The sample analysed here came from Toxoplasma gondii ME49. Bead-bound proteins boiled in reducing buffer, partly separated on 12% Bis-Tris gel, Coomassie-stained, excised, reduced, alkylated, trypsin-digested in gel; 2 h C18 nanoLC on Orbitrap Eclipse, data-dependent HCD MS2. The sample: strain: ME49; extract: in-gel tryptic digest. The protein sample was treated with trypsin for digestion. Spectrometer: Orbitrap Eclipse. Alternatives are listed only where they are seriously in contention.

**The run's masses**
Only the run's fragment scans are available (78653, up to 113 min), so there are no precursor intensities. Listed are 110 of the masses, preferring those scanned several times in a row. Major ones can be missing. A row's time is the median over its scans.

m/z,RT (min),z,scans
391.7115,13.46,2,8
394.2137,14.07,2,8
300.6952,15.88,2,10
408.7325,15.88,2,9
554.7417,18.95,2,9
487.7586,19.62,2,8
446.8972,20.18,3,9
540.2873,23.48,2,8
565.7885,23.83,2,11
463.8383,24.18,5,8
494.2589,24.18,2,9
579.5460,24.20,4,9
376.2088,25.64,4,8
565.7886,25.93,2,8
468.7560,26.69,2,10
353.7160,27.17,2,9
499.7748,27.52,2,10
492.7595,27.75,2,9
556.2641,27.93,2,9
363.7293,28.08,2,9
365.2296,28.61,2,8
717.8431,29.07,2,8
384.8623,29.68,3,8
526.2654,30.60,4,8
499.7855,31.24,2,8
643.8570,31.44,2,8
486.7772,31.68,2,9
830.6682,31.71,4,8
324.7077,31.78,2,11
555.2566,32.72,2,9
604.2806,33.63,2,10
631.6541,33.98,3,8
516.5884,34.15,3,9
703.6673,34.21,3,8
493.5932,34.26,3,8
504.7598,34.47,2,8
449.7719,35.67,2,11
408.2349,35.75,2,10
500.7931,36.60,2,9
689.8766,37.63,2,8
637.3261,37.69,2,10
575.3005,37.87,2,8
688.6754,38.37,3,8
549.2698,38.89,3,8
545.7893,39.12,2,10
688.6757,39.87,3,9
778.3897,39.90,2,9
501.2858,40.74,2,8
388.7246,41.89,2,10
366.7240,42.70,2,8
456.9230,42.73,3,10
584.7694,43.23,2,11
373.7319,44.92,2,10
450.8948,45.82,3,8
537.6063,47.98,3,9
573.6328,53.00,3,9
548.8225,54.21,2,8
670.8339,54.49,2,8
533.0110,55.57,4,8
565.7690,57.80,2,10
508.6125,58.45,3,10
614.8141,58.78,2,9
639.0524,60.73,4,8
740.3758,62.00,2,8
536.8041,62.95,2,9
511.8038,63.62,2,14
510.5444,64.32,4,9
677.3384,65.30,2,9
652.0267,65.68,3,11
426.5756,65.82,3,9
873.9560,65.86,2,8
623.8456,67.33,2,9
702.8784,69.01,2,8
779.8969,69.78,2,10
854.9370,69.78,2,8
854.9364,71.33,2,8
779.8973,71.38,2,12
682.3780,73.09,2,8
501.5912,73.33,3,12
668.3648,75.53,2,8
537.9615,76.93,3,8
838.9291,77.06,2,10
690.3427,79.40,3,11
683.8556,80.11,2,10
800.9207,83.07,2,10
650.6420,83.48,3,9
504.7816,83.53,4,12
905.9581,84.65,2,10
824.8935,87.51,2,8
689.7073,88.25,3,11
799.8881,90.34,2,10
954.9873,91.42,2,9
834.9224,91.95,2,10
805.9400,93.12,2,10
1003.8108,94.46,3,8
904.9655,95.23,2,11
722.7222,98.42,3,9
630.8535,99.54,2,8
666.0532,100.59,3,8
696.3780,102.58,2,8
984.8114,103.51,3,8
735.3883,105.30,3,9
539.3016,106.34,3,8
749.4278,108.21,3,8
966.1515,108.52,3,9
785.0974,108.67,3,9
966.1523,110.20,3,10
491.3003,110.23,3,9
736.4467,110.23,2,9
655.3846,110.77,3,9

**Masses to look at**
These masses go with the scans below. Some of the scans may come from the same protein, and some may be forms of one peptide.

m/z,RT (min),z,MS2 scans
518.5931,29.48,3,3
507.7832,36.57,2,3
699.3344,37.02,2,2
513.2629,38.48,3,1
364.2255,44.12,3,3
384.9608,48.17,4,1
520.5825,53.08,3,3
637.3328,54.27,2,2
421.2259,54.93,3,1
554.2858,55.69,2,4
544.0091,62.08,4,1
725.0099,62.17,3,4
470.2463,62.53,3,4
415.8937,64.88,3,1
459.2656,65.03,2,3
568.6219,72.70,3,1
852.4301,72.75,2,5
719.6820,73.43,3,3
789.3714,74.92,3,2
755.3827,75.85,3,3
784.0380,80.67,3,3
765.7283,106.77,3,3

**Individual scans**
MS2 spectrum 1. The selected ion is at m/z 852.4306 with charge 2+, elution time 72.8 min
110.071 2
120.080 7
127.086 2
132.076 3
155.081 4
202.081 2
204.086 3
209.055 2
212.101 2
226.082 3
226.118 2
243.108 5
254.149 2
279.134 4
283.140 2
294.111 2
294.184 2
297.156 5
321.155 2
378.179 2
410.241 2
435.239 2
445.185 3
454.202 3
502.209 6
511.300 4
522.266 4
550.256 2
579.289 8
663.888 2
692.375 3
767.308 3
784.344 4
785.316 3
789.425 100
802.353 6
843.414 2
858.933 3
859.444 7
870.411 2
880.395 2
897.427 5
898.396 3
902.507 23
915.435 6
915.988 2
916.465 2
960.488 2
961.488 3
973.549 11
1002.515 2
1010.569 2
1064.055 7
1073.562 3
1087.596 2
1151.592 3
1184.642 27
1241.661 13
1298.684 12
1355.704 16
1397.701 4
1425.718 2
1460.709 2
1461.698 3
Top candidate: SGGFGGGPNALPLGSRPY (secure, 99%)
Source protein: RNA helicase (DDX17, S8EZK1)
Peaks accounted for:
ion	m/z
y2	279.134
y3	435.239
y4	522.266
y5	579.289
y6	692.375
y7	789.425
y8	902.507
y9	973.549
y10	1087.596
y11	1184.642
y12	1241.661
y13	1298.684
y14	1355.704
b3	202.081
b10	802.353
b11	915.435
b16	1425.718
b6-H2O	445.185
b7-H2O	502.209
b10-H2O	784.344
b10-NH3	785.316
b11-H2O	897.427
b11-NH3	898.396
precursor-H2O++	843.414
internal GP-CO	127.086
internal GP	155.081
internal PN	212.101
internal PNA	283.140
internal PLGSR	511.300
imm(F)	120.080

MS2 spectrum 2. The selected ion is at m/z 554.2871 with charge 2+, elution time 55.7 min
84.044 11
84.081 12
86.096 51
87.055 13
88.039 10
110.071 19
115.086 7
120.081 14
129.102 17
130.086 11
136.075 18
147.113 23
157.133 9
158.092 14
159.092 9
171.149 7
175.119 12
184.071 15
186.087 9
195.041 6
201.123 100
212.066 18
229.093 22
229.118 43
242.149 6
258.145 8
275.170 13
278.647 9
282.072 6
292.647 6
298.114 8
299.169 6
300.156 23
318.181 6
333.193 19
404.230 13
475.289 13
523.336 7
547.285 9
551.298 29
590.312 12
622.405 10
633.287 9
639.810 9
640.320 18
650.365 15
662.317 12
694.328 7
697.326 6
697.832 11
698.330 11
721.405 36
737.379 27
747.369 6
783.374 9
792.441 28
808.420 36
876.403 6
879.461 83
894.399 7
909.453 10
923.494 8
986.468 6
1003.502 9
Top candidate: DLAAFDTVQK (secure, 99%)
Source protein: Putative eukaryotic initiation factor-4E (TGRH88_043180, A0A7J6K1B8)
Peaks accounted for:
ion	m/z
y1	147.113
y2	275.170
y4	475.289
y5	590.312
y6	737.379
y7	808.420
y8	879.461
b2	229.118
b3	300.156
b6	633.287
y1-H2O	129.102
y1-NH3	130.086
y2-NH3	258.145
a1	88.039
a2	201.123
imm(Q-NH3)	84.044
imm(K-NH3)	84.081
imm(L/I)	86.096
imm(F)	120.081
Probable second peptide in the scan: NNSAAVFAWK, 2+, precursor 554.28. Ions: b2 229.093, y2 333.193, y3 404.230, y4 551.298, y5 650.365, y6 721.405, y7 792.441

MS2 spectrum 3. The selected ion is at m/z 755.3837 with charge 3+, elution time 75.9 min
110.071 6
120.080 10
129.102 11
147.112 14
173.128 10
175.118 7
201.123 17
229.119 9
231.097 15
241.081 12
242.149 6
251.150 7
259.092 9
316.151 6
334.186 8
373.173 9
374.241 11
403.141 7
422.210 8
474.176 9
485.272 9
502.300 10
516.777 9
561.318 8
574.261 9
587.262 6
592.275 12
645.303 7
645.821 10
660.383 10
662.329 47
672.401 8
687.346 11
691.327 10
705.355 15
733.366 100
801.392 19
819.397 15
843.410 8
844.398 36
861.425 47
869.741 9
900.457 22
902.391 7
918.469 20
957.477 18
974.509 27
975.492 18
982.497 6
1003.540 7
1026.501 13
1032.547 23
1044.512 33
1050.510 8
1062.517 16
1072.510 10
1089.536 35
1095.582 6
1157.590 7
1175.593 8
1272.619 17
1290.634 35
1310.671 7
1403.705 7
Top candidate: EEPVHINVGSLDLQAC(cam)QNIK (secure, 99%)
Source protein: RNA helicase (DDX17, S8EZK1)
Peaks accounted for:
ion	m/z
y1	147.112
y3	374.241
y4	502.300
y5	662.329
y6	733.366
y7	861.425
y8	974.509
y9	1089.536
y18++	1003.540
b2	259.092
b5	592.275
b6	705.355
b7	819.397
b8	918.469
b9	975.492
b10	1062.517
b11	1175.593
b12	1290.634
b12++	645.821
b13	1403.705
y1-H2O	129.102
y4-NH3	485.272
y5-NH3	645.303
y7-NH3	844.398
y9-NH3	1072.510
b2-H2O	241.081
b5-H2O	574.261
b6-H2O	687.346
b7-H2O	801.392
b8-H2O	900.457
b9-H2O	957.477
b10-H2O	1044.512
b11-H2O	1157.590
b12-H2O	1272.619
b19-H2O++	1050.510
a2	231.097
internal SL-CO	173.128
internal SL	201.123
internal LD	229.119
internal LQ	242.149
internal HI	251.150
internal SLD	316.151
internal PVH	334.186
internal GSLD	373.173
internal C(cam)QN	403.141
internal AC(cam)QN	474.176
internal PVHIN	561.318
internal PVHINV	660.383
imm(H)	110.071

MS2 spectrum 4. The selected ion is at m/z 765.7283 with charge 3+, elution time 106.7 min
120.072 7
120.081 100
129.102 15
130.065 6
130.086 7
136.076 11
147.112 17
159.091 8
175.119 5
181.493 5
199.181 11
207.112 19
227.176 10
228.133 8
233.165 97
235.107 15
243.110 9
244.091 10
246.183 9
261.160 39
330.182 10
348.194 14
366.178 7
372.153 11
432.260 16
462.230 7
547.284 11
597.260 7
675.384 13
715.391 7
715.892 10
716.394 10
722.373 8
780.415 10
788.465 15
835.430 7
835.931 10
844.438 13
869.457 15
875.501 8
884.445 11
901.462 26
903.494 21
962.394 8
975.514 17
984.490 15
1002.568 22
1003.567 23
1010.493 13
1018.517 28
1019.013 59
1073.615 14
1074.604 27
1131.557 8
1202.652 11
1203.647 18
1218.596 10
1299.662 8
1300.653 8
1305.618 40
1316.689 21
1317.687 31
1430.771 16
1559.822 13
Top candidate: FLSFNQELNEAVDLKDWVK (secure, 99%)
Source protein: Putative eukaryotic initiation factor-4E (TGRH88_043180, A0A7J6K1B8)
Peaks accounted for:
ion	m/z
y1	147.112
y2	246.183
y3	432.260
y4	547.284
y5	675.384
y6	788.465
y7	903.494
y8	1002.568
y9	1073.615
y10	1202.652
y11	1316.689
y12++	715.391
b2	261.160
b3	348.194
y1-H2O	129.102
y1-NH3	130.086
y11-NH3	1299.662
y14-NH3++	835.430
b3-H2O	330.182
a2	233.165
internal SF-CO	207.112
internal LN	228.133
internal SF	235.107
internal NQ	243.110
internal NE	244.091
internal NQE	372.153
imm(F)	120.081
imm(W)	159.091
y12++ M+1	715.892
y12++ M+2	716.394
y14-NH3++ M+1	835.931
y8 M+1	1003.567
y11 M+1	1317.687

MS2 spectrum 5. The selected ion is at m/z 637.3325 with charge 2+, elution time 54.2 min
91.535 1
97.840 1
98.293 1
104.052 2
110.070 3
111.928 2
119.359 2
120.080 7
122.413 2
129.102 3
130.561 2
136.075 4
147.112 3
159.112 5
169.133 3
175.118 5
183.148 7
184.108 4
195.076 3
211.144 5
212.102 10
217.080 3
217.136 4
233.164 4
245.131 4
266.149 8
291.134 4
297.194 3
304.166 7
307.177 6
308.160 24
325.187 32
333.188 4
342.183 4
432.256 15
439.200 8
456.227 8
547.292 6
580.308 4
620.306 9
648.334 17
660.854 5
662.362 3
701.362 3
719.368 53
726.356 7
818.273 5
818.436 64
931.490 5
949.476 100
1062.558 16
Top candidate: NPIMVATDVASR (secure, 99%)
Source protein: RNA helicase (DDX17, S8EZK1)
Peaks accounted for:
ion	m/z
y1	175.118
y3	333.188
y4	432.256
y6	648.334
y7	719.368
y8	818.436
y9	949.476
y10	1062.558
y11++	580.308
b2	212.102
b3	325.187
b4	456.227
y7-H2O	701.362
b2-NH3	195.076
b3-H2O	307.177
b3-NH3	308.160
b4-NH3	439.200
a2	184.108
a3	297.194
internal PI-CO	183.148
internal PI	211.144
internal TD	217.080
internal IM-CO	217.136
internal IM	245.131
internal PIM	342.183
imm(M)	104.052

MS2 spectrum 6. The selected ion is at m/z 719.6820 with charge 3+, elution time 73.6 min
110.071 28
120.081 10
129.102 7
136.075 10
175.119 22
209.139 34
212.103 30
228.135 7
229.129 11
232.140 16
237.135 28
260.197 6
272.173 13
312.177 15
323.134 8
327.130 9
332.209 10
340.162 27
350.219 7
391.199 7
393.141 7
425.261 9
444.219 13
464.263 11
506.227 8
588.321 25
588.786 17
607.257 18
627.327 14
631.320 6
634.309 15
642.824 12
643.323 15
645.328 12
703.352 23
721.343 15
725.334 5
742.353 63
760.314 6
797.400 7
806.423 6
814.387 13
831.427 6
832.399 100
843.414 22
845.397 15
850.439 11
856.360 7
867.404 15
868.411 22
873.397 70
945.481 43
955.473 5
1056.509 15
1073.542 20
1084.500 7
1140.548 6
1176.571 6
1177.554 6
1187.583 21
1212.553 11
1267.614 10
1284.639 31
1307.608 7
Top candidate: HVINYDMPNQIEDYIHR (probable, 90%)
Source protein: RNA helicase (DDX17, S8EZK1)
Peaks accounted for:
ion	m/z
y1	175.119
y2	312.177
y3	425.261
y4	588.321
y5	703.352
y6	832.399
y7	945.481
y8	1073.542
y9	1187.583
y10	1284.639
y10++	642.824
b2	237.135
b3	350.219
b4	464.263
b5	627.327
b6	742.353
b7	873.397
b9	1084.500
b10	1212.553
y6-H2O	814.387
y8-NH3	1056.509
y10-NH3	1267.614
y10-NH3++	634.309
b3-H2O	332.209
b6-NH3	725.334
b7-NH3	856.360
b11-H2O	1307.608
a2	209.139
a7	845.397
internal PN	212.103
internal IN	228.135
internal PNQ	340.162
internal INY	391.199
internal NYD	393.141
internal INYD	506.227
imm(H)	110.071
imm(Y)	136.075
y10++ M+1	643.323

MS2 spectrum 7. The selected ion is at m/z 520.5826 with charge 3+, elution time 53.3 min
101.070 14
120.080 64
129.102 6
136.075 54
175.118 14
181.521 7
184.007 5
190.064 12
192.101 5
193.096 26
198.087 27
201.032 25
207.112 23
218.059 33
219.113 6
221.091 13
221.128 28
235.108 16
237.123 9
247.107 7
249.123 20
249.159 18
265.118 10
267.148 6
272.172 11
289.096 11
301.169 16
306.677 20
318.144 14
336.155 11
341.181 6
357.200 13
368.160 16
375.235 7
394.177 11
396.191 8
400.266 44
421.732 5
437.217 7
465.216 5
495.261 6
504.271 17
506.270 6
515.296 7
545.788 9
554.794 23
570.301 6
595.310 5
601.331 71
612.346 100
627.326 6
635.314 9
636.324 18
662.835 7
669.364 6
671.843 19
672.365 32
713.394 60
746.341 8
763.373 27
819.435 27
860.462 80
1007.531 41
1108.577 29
Top candidate: GC(cam)AYTFFTPDKPR (secure, 99%)
Source protein: RNA helicase (DDX17, S8EZK1)
Peaks accounted for:
ion	m/z
y1	175.118
y2	272.172
y3	400.266
y4	515.296
y5	612.346
y5++	306.677
y6	713.394
y6++	357.200
y7	860.462
y8	1007.531
y8++	504.271
y9	1108.577
y9++	554.794
y10++	636.324
y11++	671.843
b2	218.059
b3	289.096
y7-H2O++	421.732
y8-H2O++	495.261
y9-H2O++	545.788
y11-H2O++	662.835
a2	190.064
internal AY-CO	207.112
internal TF-CO	221.128
internal AY	235.108
internal YT-CO	237.123
internal YT-H2O	247.107
internal TF	249.123
internal YT	265.118
internal AYT-H2O	318.144
internal AYT	336.155
internal PDK	341.181
internal TFF	396.191
imm(F)	120.080
imm(Y)	136.075
Probable second peptide in the scan: GYFAPELSR, 2+, precursor 520.26. Ions: b2 221.091, b3 368.160, y3 375.235, y5 601.331, y6 672.365, y7 819.435

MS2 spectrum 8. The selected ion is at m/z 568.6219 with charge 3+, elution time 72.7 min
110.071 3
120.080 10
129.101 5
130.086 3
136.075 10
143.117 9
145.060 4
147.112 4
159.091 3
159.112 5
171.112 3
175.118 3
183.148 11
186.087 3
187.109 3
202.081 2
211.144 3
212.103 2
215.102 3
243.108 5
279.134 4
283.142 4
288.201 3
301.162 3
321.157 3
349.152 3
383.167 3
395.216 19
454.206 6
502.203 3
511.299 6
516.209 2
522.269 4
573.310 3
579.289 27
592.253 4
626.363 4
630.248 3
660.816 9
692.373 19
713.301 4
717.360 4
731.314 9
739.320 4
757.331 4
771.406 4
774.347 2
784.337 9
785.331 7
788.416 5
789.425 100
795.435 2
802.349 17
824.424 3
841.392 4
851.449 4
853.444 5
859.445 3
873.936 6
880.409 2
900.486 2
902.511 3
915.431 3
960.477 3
The same neutral mass as scan 1, at another charge and at about the same time. The peaks in common include that scan's b10, b11, y2, y4, y5, y6, y7 and y8.
Top candidate: SGGFGGGPNALPLGSRPY (secure, 99%)
Source protein: RNA helicase (DDX17, S8EZK1)
Peaks accounted for:
ion	m/z
y2	279.134
y4	522.269
y5	579.289
y6	692.373
y7	789.425
y7++	395.216
y8	902.511
b2	145.060
b3	202.081
b4	349.152
b9	731.314
b10	802.349
b11	915.431
b7-H2O	502.203
b9-H2O	713.301
b10-H2O	784.337
a4	321.157
internal LG-CO	143.117
internal LG	171.112
internal LP-CO	183.148
internal NA	186.087
internal LP	211.144
internal PN	212.103
internal PNA	283.142
internal GSR	301.162
internal PLGSR	511.299
imm(F)	120.080
imm(Y)	136.075

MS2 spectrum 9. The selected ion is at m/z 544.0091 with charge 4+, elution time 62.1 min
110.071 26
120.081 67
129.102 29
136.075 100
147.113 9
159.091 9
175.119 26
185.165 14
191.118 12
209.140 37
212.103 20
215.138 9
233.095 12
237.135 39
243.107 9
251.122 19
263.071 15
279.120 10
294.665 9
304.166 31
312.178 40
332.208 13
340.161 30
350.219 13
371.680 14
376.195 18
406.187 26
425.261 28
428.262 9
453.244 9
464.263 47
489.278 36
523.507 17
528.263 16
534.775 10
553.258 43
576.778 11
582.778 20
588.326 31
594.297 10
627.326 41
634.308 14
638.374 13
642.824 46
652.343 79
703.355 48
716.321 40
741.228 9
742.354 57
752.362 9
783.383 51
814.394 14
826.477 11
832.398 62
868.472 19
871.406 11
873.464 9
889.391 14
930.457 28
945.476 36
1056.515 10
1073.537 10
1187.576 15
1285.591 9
Compared with scan 6, this peptide measures about 15.98 Da heavier. Recurring here: that scan's y3, y4, y5, y6, y7, y8, y9 and y10++. Shifted by that mass: that scan's b7 to 889.391.
Top candidate: HVINYDM(ox)PNQIEDYIHR (secure, 99%)
Source protein: RNA helicase (DDX17, S8EZK1)
Peaks accounted for:
ion	m/z
y1	175.119
y2	312.178
y3	425.261
y4	588.326
y4++	294.665
y5	703.355
y6	832.398
y7	945.476
y8	1073.537
y9	1187.576
y9++	594.297
y10++	642.824
b2	237.135
b3	350.219
b4	464.263
b5	627.326
b6	742.354
b6++	371.680
b7	889.391
y6-H2O	814.394
y8-NH3	1056.515
y8-H2O++	528.263
y10-NH3++	634.308
b3-H2O	332.208
a2	209.140
internal PN	212.103
internal NQ	243.107
internal DM(ox)	263.071
internal PNQ	340.161
internal PNQI	453.244
imm(H)	110.071
imm(Y)	136.075

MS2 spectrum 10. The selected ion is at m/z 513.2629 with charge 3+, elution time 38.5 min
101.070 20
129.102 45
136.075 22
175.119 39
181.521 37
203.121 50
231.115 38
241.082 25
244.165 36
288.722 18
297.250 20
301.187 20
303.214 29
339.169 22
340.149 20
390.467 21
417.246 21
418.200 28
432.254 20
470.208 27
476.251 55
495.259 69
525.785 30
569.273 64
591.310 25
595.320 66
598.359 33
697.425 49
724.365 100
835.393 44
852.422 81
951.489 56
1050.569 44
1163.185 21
Top candidate: QEVMVVQEYEKR (secure, 99%)
Source protein: RNA helicase (DDX17, S8EZK1)
Peaks accounted for:
ion	m/z
y1	175.119
y2	303.214
y3	432.254
y4	595.320
y5	724.365
y6	852.422
y7	951.489
y7++	476.251
y8	1050.569
y8++	525.785
y9++	591.310
y6-NH3	835.393
y6-NH3++	418.200
b2-NH3	241.082
b3-H2O	339.169
b3-NH3	340.149
b4-H2O	470.208
b5-H2O	569.273
a1	101.070
internal VM-CO	203.121
internal VM	231.115
imm(Y)	136.075

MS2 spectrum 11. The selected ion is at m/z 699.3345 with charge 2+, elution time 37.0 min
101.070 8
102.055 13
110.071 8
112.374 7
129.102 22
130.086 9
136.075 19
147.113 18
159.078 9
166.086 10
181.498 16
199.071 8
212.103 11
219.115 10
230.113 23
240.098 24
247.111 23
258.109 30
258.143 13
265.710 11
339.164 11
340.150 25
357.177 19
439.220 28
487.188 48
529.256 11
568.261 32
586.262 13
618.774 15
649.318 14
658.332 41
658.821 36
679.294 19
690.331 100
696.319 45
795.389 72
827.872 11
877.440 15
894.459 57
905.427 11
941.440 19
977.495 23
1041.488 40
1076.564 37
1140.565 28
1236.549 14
Top candidate: QEVM(ox)VVQEYEK (secure, 99%)
Source protein: RNA helicase (DDX17, S8EZK1)
Peaks accounted for:
ion	m/z
y1	147.113
y3	439.220
y4	568.261
y5	696.319
y6	795.389
y7	894.459
y8	1041.488
y9	1140.565
b2	258.109
b3	357.177
y1-H2O	129.102
y1-NH3	130.086
y2-H2O	258.143
y5-NH3	679.294
y7-NH3	877.440
y8-CH4SO	977.495
y9-CH4SO	1076.564
b2-H2O	240.098
b3-H2O	339.164
b3-NH3	340.150
b4-NH3	487.188
b8-H2O	941.440
a1	101.070
a2	230.113
precursor-H2O++	690.331
internal VM(ox)-CO	219.115
internal VM(ox)	247.111
imm(E)	102.055
imm(Y)	136.075

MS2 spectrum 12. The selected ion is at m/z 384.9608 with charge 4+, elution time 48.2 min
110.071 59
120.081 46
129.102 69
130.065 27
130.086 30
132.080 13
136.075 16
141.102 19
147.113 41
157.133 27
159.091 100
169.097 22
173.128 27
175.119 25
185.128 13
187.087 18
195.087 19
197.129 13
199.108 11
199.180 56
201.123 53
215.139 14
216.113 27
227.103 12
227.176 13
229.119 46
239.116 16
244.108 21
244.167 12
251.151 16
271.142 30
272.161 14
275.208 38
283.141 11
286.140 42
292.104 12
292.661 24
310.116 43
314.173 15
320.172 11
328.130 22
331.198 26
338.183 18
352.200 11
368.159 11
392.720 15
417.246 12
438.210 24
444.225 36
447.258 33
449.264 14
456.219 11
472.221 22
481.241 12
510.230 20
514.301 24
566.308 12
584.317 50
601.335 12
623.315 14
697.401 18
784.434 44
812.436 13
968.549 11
Top candidate: VEGWPALSLHGDKK (secure, 99%)
Source protein: RNA helicase (DDX17, S8EZK1)
Peaks accounted for:
ion	m/z
y1	147.113
y2	275.208
y4	447.258
y5	584.317
y5++	292.661
y6	697.401
y7	784.434
y7++	392.720
y8++	449.264
y9	968.549
b2	229.119
b3	286.140
b4	472.221
y1-H2O	129.102
y1-NH3	130.086
y5-H2O	566.308
a2	201.123
a4	444.225
internal PA-CO	141.102
internal AL-CO	157.133
internal PA	169.097
internal AL	185.128
internal HG	195.087
internal GW-CO	216.113
internal GW	244.108
internal LH	251.151
internal ALS	272.161
internal HGD	310.116
internal SLH-H2O	320.172
internal SLH	338.183
internal HGDK	438.210
imm(H)	110.071
imm(W)	159.091

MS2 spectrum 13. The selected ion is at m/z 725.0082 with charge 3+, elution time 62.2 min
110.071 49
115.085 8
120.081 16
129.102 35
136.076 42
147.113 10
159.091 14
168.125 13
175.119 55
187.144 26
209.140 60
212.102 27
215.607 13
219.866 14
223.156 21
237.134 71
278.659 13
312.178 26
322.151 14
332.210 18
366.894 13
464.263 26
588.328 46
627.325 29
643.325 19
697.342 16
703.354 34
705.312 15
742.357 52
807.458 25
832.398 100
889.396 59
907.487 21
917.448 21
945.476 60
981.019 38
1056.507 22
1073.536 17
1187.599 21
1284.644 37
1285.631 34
The same neutral mass as scan 9, at another charge and at about the same time. Recurring here: that scan's y1, y2, y4, y5, y6, y7, y8 and y9.
Top candidate: HVINYDM(ox)PNQIEDYIHR (secure, 99%)
Source protein: RNA helicase (DDX17, S8EZK1)
Peaks accounted for:
ion	m/z
y1	175.119
y2	312.178
y4	588.328
y5	703.354
y6	832.398
y7	945.476
y8	1073.536
y9	1187.599
y10	1284.644
b2	237.134
b4	464.263
b5	627.325
b6	742.357
b7	889.396
y8-NH3	1056.507
b3-H2O	332.210
a2	209.140
internal PN	212.102
imm(H)	110.071
imm(Y)	136.076

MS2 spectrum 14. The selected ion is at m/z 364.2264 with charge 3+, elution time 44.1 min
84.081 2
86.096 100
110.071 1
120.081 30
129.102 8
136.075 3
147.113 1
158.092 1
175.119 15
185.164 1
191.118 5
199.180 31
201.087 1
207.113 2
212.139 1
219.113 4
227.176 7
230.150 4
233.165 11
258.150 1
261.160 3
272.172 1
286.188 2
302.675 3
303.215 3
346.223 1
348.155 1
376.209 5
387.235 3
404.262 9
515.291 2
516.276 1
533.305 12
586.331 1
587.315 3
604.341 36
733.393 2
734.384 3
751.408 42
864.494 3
Top candidate: ILIFAETKR (secure, 99%)
Source protein: RNA helicase (DDX17, S8EZK1)
Peaks accounted for:
ion	m/z
y1	175.119
y2	303.215
y3	404.262
y4	533.305
y5	604.341
y5++	302.675
y6	751.408
y6++	376.209
y7	864.494
b2	227.176
y1-NH3	158.092
y2-NH3	286.188
y3-NH3	387.235
y4-H2O	515.291
y4-NH3	516.276
y4-H2O++	258.150
y5-H2O	586.331
y5-NH3	587.315
y6-H2O	733.393
y6-NH3	734.384
a2	199.180
internal FA-CO	191.118
internal AE	201.087
internal TK-H2O	212.139
internal FA	219.113
internal TK	230.150
internal IF-CO	233.165
internal IF	261.160
internal FAE	348.155
imm(K-NH3)	84.081
imm(L/I)	86.096
imm(F)	120.081

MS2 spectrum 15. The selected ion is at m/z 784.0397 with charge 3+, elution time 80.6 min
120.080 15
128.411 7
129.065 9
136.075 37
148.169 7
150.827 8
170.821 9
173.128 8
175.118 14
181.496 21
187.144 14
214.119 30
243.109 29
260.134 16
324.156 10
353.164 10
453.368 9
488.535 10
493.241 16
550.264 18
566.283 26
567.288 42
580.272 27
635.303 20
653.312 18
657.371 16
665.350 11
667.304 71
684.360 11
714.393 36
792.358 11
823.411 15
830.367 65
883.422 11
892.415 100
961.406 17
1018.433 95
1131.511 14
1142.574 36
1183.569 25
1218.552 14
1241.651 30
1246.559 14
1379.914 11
Top candidate: GANQPVPPELESLGMYSSSSSGR (secure, 99%)
Source protein: RNA helicase (DDX17, S8EZK1)
Peaks accounted for:
ion	m/z
y1	175.118
y5	493.241
y6	580.272
y7	667.304
y8	830.367
y9	961.406
y10	1018.433
y11	1131.511
y12	1218.552
y17++	892.415
b2	129.065
b3	243.109
b6	567.288
y17-H2O++	883.422
b6-NH3	550.264
internal PPE	324.156
internal PPELE	566.283
internal PPELES	653.312
imm(Y)	136.075

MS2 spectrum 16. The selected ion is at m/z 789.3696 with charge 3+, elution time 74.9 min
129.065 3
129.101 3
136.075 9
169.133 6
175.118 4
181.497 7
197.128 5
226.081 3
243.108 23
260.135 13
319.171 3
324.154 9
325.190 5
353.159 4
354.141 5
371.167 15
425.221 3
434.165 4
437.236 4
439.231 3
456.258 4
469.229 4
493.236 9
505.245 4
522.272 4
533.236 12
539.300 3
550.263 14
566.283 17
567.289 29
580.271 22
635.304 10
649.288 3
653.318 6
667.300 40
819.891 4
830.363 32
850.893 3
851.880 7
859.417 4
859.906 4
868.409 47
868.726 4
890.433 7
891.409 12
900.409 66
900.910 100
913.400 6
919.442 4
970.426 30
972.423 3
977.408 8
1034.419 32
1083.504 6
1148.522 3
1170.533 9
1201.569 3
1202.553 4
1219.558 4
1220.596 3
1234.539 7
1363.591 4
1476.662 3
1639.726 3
Relative to scan 15, the neutral mass is about 15.99 Da heavier. Recurring here: that scan's b2, b3, b6, y1, y5, y6, y7 and y8. Moved by the same mass, divided by the ion's charge: that scan's y9 to 977.408, y10 to 1034.419, y12 to 1234.539, y17++ to 900.409.
Top candidate: GANQPVPPELESLGM(ox)YSSSSSGR (secure, 99%)
Source protein: RNA helicase (DDX17, S8EZK1)
Peaks accounted for:
ion	m/z
y1	175.118
y3	319.171
y5	493.236
y6	580.271
y7	667.300
y8	830.363
y9	977.408
y10	1034.419
y12	1234.539
y13	1363.591
y14	1476.662
y16++	851.880
y17++	900.409
b2	129.065
b3	243.108
b4	371.167
b6	567.289
b9	890.433
y7-H2O	649.288
y9-CH4SO	913.400
y10-CH4SO	970.426
y11-CH4SO	1083.504
y12-CH4SO	1170.533
y17-CH4SO++	868.409
y17-H2O++	891.409
b3-NH3	226.081
b4-H2O	353.159
b4-NH3	354.141
b6-NH3	550.263
internal PV-CO	169.133
internal PV	197.128
internal PPE	324.154
internal PPEL	437.236
internal NQPV	439.231
internal PELE	469.229
internal PPELE	566.283
internal PPELES	653.318
imm(Y)	136.075
y17++ M+1	900.910

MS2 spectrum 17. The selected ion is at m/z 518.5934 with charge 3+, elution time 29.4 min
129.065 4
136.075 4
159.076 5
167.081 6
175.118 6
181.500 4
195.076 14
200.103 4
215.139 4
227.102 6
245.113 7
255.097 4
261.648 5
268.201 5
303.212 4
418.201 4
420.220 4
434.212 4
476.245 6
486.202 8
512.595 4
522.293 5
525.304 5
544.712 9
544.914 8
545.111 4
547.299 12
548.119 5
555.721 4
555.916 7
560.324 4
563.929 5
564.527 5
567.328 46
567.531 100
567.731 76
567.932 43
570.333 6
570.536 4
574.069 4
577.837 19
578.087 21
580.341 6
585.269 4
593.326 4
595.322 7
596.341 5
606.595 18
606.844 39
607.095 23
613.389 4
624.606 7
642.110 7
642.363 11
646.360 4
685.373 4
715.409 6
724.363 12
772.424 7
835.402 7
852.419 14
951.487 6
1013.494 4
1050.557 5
Compared with scan 10, this peptide measures about 15.99 Da heavier. Recurring here: scan 10's y1, y2, y4, y5, y6, y7, y7++ and y8.
Top candidate: QEVM(ox)VVQEYEKR (probable, 90%)
Source protein: RNA helicase (DDX17, S8EZK1)
Peaks accounted for:
ion	m/z
y1	175.118
y2	303.212
y4	595.322
y5	724.363
y6	852.419
y7	951.487
y7++	476.245
y8	1050.557
y6-NH3	835.402
y6-NH3++	418.201
b4-H2O	486.202
b5-H2O	585.269
precursor-H2O+++	512.595
imm(Y)	136.075

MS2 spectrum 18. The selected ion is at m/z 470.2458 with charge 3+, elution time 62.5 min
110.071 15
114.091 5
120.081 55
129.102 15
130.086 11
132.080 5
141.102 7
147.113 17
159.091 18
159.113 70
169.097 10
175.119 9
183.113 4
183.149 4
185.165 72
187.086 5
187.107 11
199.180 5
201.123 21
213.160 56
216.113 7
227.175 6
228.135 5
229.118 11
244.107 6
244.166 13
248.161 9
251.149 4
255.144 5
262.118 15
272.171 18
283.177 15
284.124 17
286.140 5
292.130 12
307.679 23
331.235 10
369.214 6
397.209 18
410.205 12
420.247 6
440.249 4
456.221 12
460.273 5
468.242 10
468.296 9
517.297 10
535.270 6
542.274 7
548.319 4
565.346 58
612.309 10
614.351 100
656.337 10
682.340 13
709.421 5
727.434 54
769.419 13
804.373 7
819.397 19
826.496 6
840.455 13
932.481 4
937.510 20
Compared with scan 12, the neutral mass is about 128.10 Da lighter. Recurring here: scan 12's b2, b3 and y1. Moved by the same mass: that scan's y5 to 456.221 (y4 here), y7 to 656.337 (y6 here), y9 to 840.455 (y8 here).
Top candidate: VEGWPALSLHGDK (secure, 99%)
Source protein: RNA helicase (DDX17, S8EZK1)
Peaks accounted for:
ion	m/z
y1	147.113
y4	456.221
y6	656.337
y7	769.419
y8	840.455
y9	937.510
b2	229.118
b3	286.140
y1-H2O	129.102
y1-NH3	130.086
a2	201.123
imm(H)	110.071
imm(W)	159.091
Probable second peptide in the scan: LVLPGELAK, 2+, precursor 470.30. Ions: b2 213.160, y3 331.235, y4 460.273, y5 517.297, y6 614.351, y7 727.434

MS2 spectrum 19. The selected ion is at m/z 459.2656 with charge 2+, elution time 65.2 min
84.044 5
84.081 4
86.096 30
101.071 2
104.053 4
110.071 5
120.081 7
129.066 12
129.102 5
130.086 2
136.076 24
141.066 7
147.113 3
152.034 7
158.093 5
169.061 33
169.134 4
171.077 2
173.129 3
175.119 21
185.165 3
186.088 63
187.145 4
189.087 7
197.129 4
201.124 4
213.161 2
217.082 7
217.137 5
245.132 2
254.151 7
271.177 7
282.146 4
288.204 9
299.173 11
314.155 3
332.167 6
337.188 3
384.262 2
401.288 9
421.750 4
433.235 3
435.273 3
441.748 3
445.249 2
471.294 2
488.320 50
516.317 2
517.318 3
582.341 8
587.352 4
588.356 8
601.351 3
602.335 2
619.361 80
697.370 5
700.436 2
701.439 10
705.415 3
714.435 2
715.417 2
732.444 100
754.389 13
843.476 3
Top candidate: GQLMSLLR (secure, 99%)
Source protein: RNA helicase (DDX17, S8EZK1)
Peaks accounted for:
ion	m/z
y1	175.119
y2	288.204
y3	401.288
y4	488.320
y5	619.361
y6	732.444
b2	186.088
b3	299.173
y3-NH3	384.262
y4-NH3	471.294
y5-H2O	601.351
y5-NH3	602.335
y6-H2O	714.435
y6-NH3	715.417
y7-NH3	843.476
y7-H2O++	421.750
b2-NH3	169.061
b3-NH3	282.146
a2	158.093
a3	271.177
internal SL-CO	173.129
internal SL	201.124
internal LM-CO	217.137
internal LM	245.132
internal LMS-H2O	314.155
internal LMS	332.167
internal LMSL	445.249
imm(Q-NH3)	84.044
imm(L/I)	86.096
imm(Q)	101.071
imm(M)	104.053

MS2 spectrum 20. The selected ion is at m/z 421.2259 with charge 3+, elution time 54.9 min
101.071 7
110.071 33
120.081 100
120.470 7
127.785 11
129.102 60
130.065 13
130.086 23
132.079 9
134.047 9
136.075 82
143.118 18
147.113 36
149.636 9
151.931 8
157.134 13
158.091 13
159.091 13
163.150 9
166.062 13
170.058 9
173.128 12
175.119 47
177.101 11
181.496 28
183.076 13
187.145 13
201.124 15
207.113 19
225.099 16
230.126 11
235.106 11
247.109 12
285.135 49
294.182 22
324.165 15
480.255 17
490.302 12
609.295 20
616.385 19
Top candidate: SHVVDAVM(ox)IFK (secure, 99%)
Source protein: Putative eukaryotic initiation factor-4E (TGRH88_043180, A0A7J6K1B8)
Peaks accounted for:
ion	m/z
y1	147.113
y2	294.182
b2	225.099
b3	324.165
b6	609.295
y1-H2O	129.102
y1-NH3	130.086
y4-CH4SO	490.302
imm(H)	110.071
imm(F)	120.081

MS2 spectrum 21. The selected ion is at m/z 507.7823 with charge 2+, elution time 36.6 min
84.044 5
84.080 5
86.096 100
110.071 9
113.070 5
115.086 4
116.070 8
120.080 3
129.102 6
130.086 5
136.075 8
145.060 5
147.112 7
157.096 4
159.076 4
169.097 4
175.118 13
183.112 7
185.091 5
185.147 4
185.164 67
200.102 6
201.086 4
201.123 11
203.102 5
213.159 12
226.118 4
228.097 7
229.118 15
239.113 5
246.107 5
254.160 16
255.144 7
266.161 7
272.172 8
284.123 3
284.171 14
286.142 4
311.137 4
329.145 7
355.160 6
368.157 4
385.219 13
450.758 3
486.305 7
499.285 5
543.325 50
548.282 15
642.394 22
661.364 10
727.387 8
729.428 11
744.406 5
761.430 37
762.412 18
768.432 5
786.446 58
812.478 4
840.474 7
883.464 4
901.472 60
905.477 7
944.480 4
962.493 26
Top candidate: IDGSVGTLPR (secure, 99%)
Source protein: Putative eukaryotic initiation factor-4E (TGRH88_043180, A0A7J6K1B8)
Peaks accounted for:
ion	m/z
y1	175.118
y2	272.172
y4	486.305
y5	543.325
y6	642.394
y7	729.428
y8	786.446
y9	901.472
b2	229.118
b3	286.142
y2-H2O	254.160
y2-NH3	255.144
y8-H2O	768.432
y9-H2O	883.464
b4-H2O	355.160
a2	201.123
internal VG-CO	129.102
internal GS	145.060
internal VG	157.096
internal GT	159.076
imm(L/I)	86.096

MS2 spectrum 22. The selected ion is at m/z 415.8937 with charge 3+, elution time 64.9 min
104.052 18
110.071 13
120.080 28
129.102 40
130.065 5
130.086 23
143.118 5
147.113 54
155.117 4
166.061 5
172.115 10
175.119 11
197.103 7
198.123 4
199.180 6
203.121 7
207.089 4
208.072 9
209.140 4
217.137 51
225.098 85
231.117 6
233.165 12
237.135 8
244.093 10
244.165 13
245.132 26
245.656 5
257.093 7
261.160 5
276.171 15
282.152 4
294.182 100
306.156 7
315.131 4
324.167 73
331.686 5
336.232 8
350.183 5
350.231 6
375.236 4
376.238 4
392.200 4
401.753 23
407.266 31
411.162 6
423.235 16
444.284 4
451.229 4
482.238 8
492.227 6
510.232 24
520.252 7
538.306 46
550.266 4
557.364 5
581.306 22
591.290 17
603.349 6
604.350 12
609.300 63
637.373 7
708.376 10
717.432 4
Against scan 20, the neutral mass is about 16.00 Da lighter. The peaks in common include scan 20's b2, b3, b6, y1 and y2.
Top candidate: SHVVDAVMIFK (secure, 99%)
Source protein: Putative eukaryotic initiation factor-4E (TGRH88_043180, A0A7J6K1B8)
Peaks accounted for:
ion	m/z
y1	147.113
y2	294.182
y3	407.266
y4	538.306
y5	637.373
b2	225.098
b3	324.167
b4	423.235
b6	609.300
y1-H2O	129.102
y1-NH3	130.086
y2-H2O	276.171
b2-H2O	207.089
b3-H2O	306.156
b5-H2O	520.252
b6-H2O	591.290
a2	197.103
a6	581.306
internal VM-CO	203.121
internal HV-CO	209.140
internal MI-CO	217.137
internal VM	231.117
internal IF-CO	233.165
internal HV	237.135
internal MI	245.132
internal IF	261.160
internal MIF	392.200
internal HVVD	451.229
imm(M)	104.052
imm(H)	110.071
imm(F)	120.080

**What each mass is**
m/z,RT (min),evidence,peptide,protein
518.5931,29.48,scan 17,QEVM(ox)VVQEYEKR,DDX17
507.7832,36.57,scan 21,IDGSVGTLPR,Putative eukaryotic initiation factor-4E (A0A7J6K1B8)
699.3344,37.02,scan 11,QEVM(ox)VVQEYEK,DDX17
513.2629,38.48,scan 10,QEVMVVQEYEKR,DDX17
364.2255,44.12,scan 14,ILIFAETKR,DDX17
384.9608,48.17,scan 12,VEGWPALSLHGDKK,DDX17
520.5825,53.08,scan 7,GC(cam)AYTFFTPDKPR,DDX17
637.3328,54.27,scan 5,NPIMVATDVASR,DDX17
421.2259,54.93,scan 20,SHVVDAVM(ox)IFK,Putative eukaryotic initiation factor-4E (A0A7J6K1B8)
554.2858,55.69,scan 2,DLAAFDTVQK,Putative eukaryotic initiation factor-4E (A0A7J6K1B8)
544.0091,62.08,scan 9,HVINYDM(ox)PNQIEDYIHR,DDX17
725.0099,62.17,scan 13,HVINYDM(ox)PNQIEDYIHR,DDX17
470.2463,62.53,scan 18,VEGWPALSLHGDK,DDX17
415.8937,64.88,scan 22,SHVVDAVMIFK,Putative eukaryotic initiation factor-4E (A0A7J6K1B8)
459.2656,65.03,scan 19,GQLMSLLR,DDX17
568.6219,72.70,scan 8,SGGFGGGPNALPLGSRPY,DDX17
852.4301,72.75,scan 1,SGGFGGGPNALPLGSRPY,DDX17
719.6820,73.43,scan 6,HVINYDMPNQIEDYIHR,DDX17
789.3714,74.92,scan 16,GANQPVPPELESLGM(ox)YSSSSSGR,DDX17
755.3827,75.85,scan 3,EEPVHINVGSLDLQAC(cam)QNIK,DDX17
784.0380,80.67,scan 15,GANQPVPPELESLGMYSSSSSGR,DDX17
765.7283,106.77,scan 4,FLSFNQELNEAVDLKDWVK,Putative eukaryotic initiation factor-4E (A0A7J6K1B8)

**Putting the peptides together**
- Scans 1, 3, 5, 6, 7, 8, 9, 10, 11, 12, 13, 14, 15, 16, 17, 18 and 19: 12 peptides of RNA helicase (DDX17, S8EZK1). These scans cover residues 331-370, 378-386, 397-410, 426-437, 446-462, 473-485, 496-518 and 533-550 of its 550 residues.
- Scans 2, 4, 20, 21 and 22: 4 peptides of Putative eukaryotic initiation factor-4E (TGRH88_043180, A0A7J6K1B8). These scans cover residues 5-23, 59-68, 97-107 and 208-217 of its 225 residues.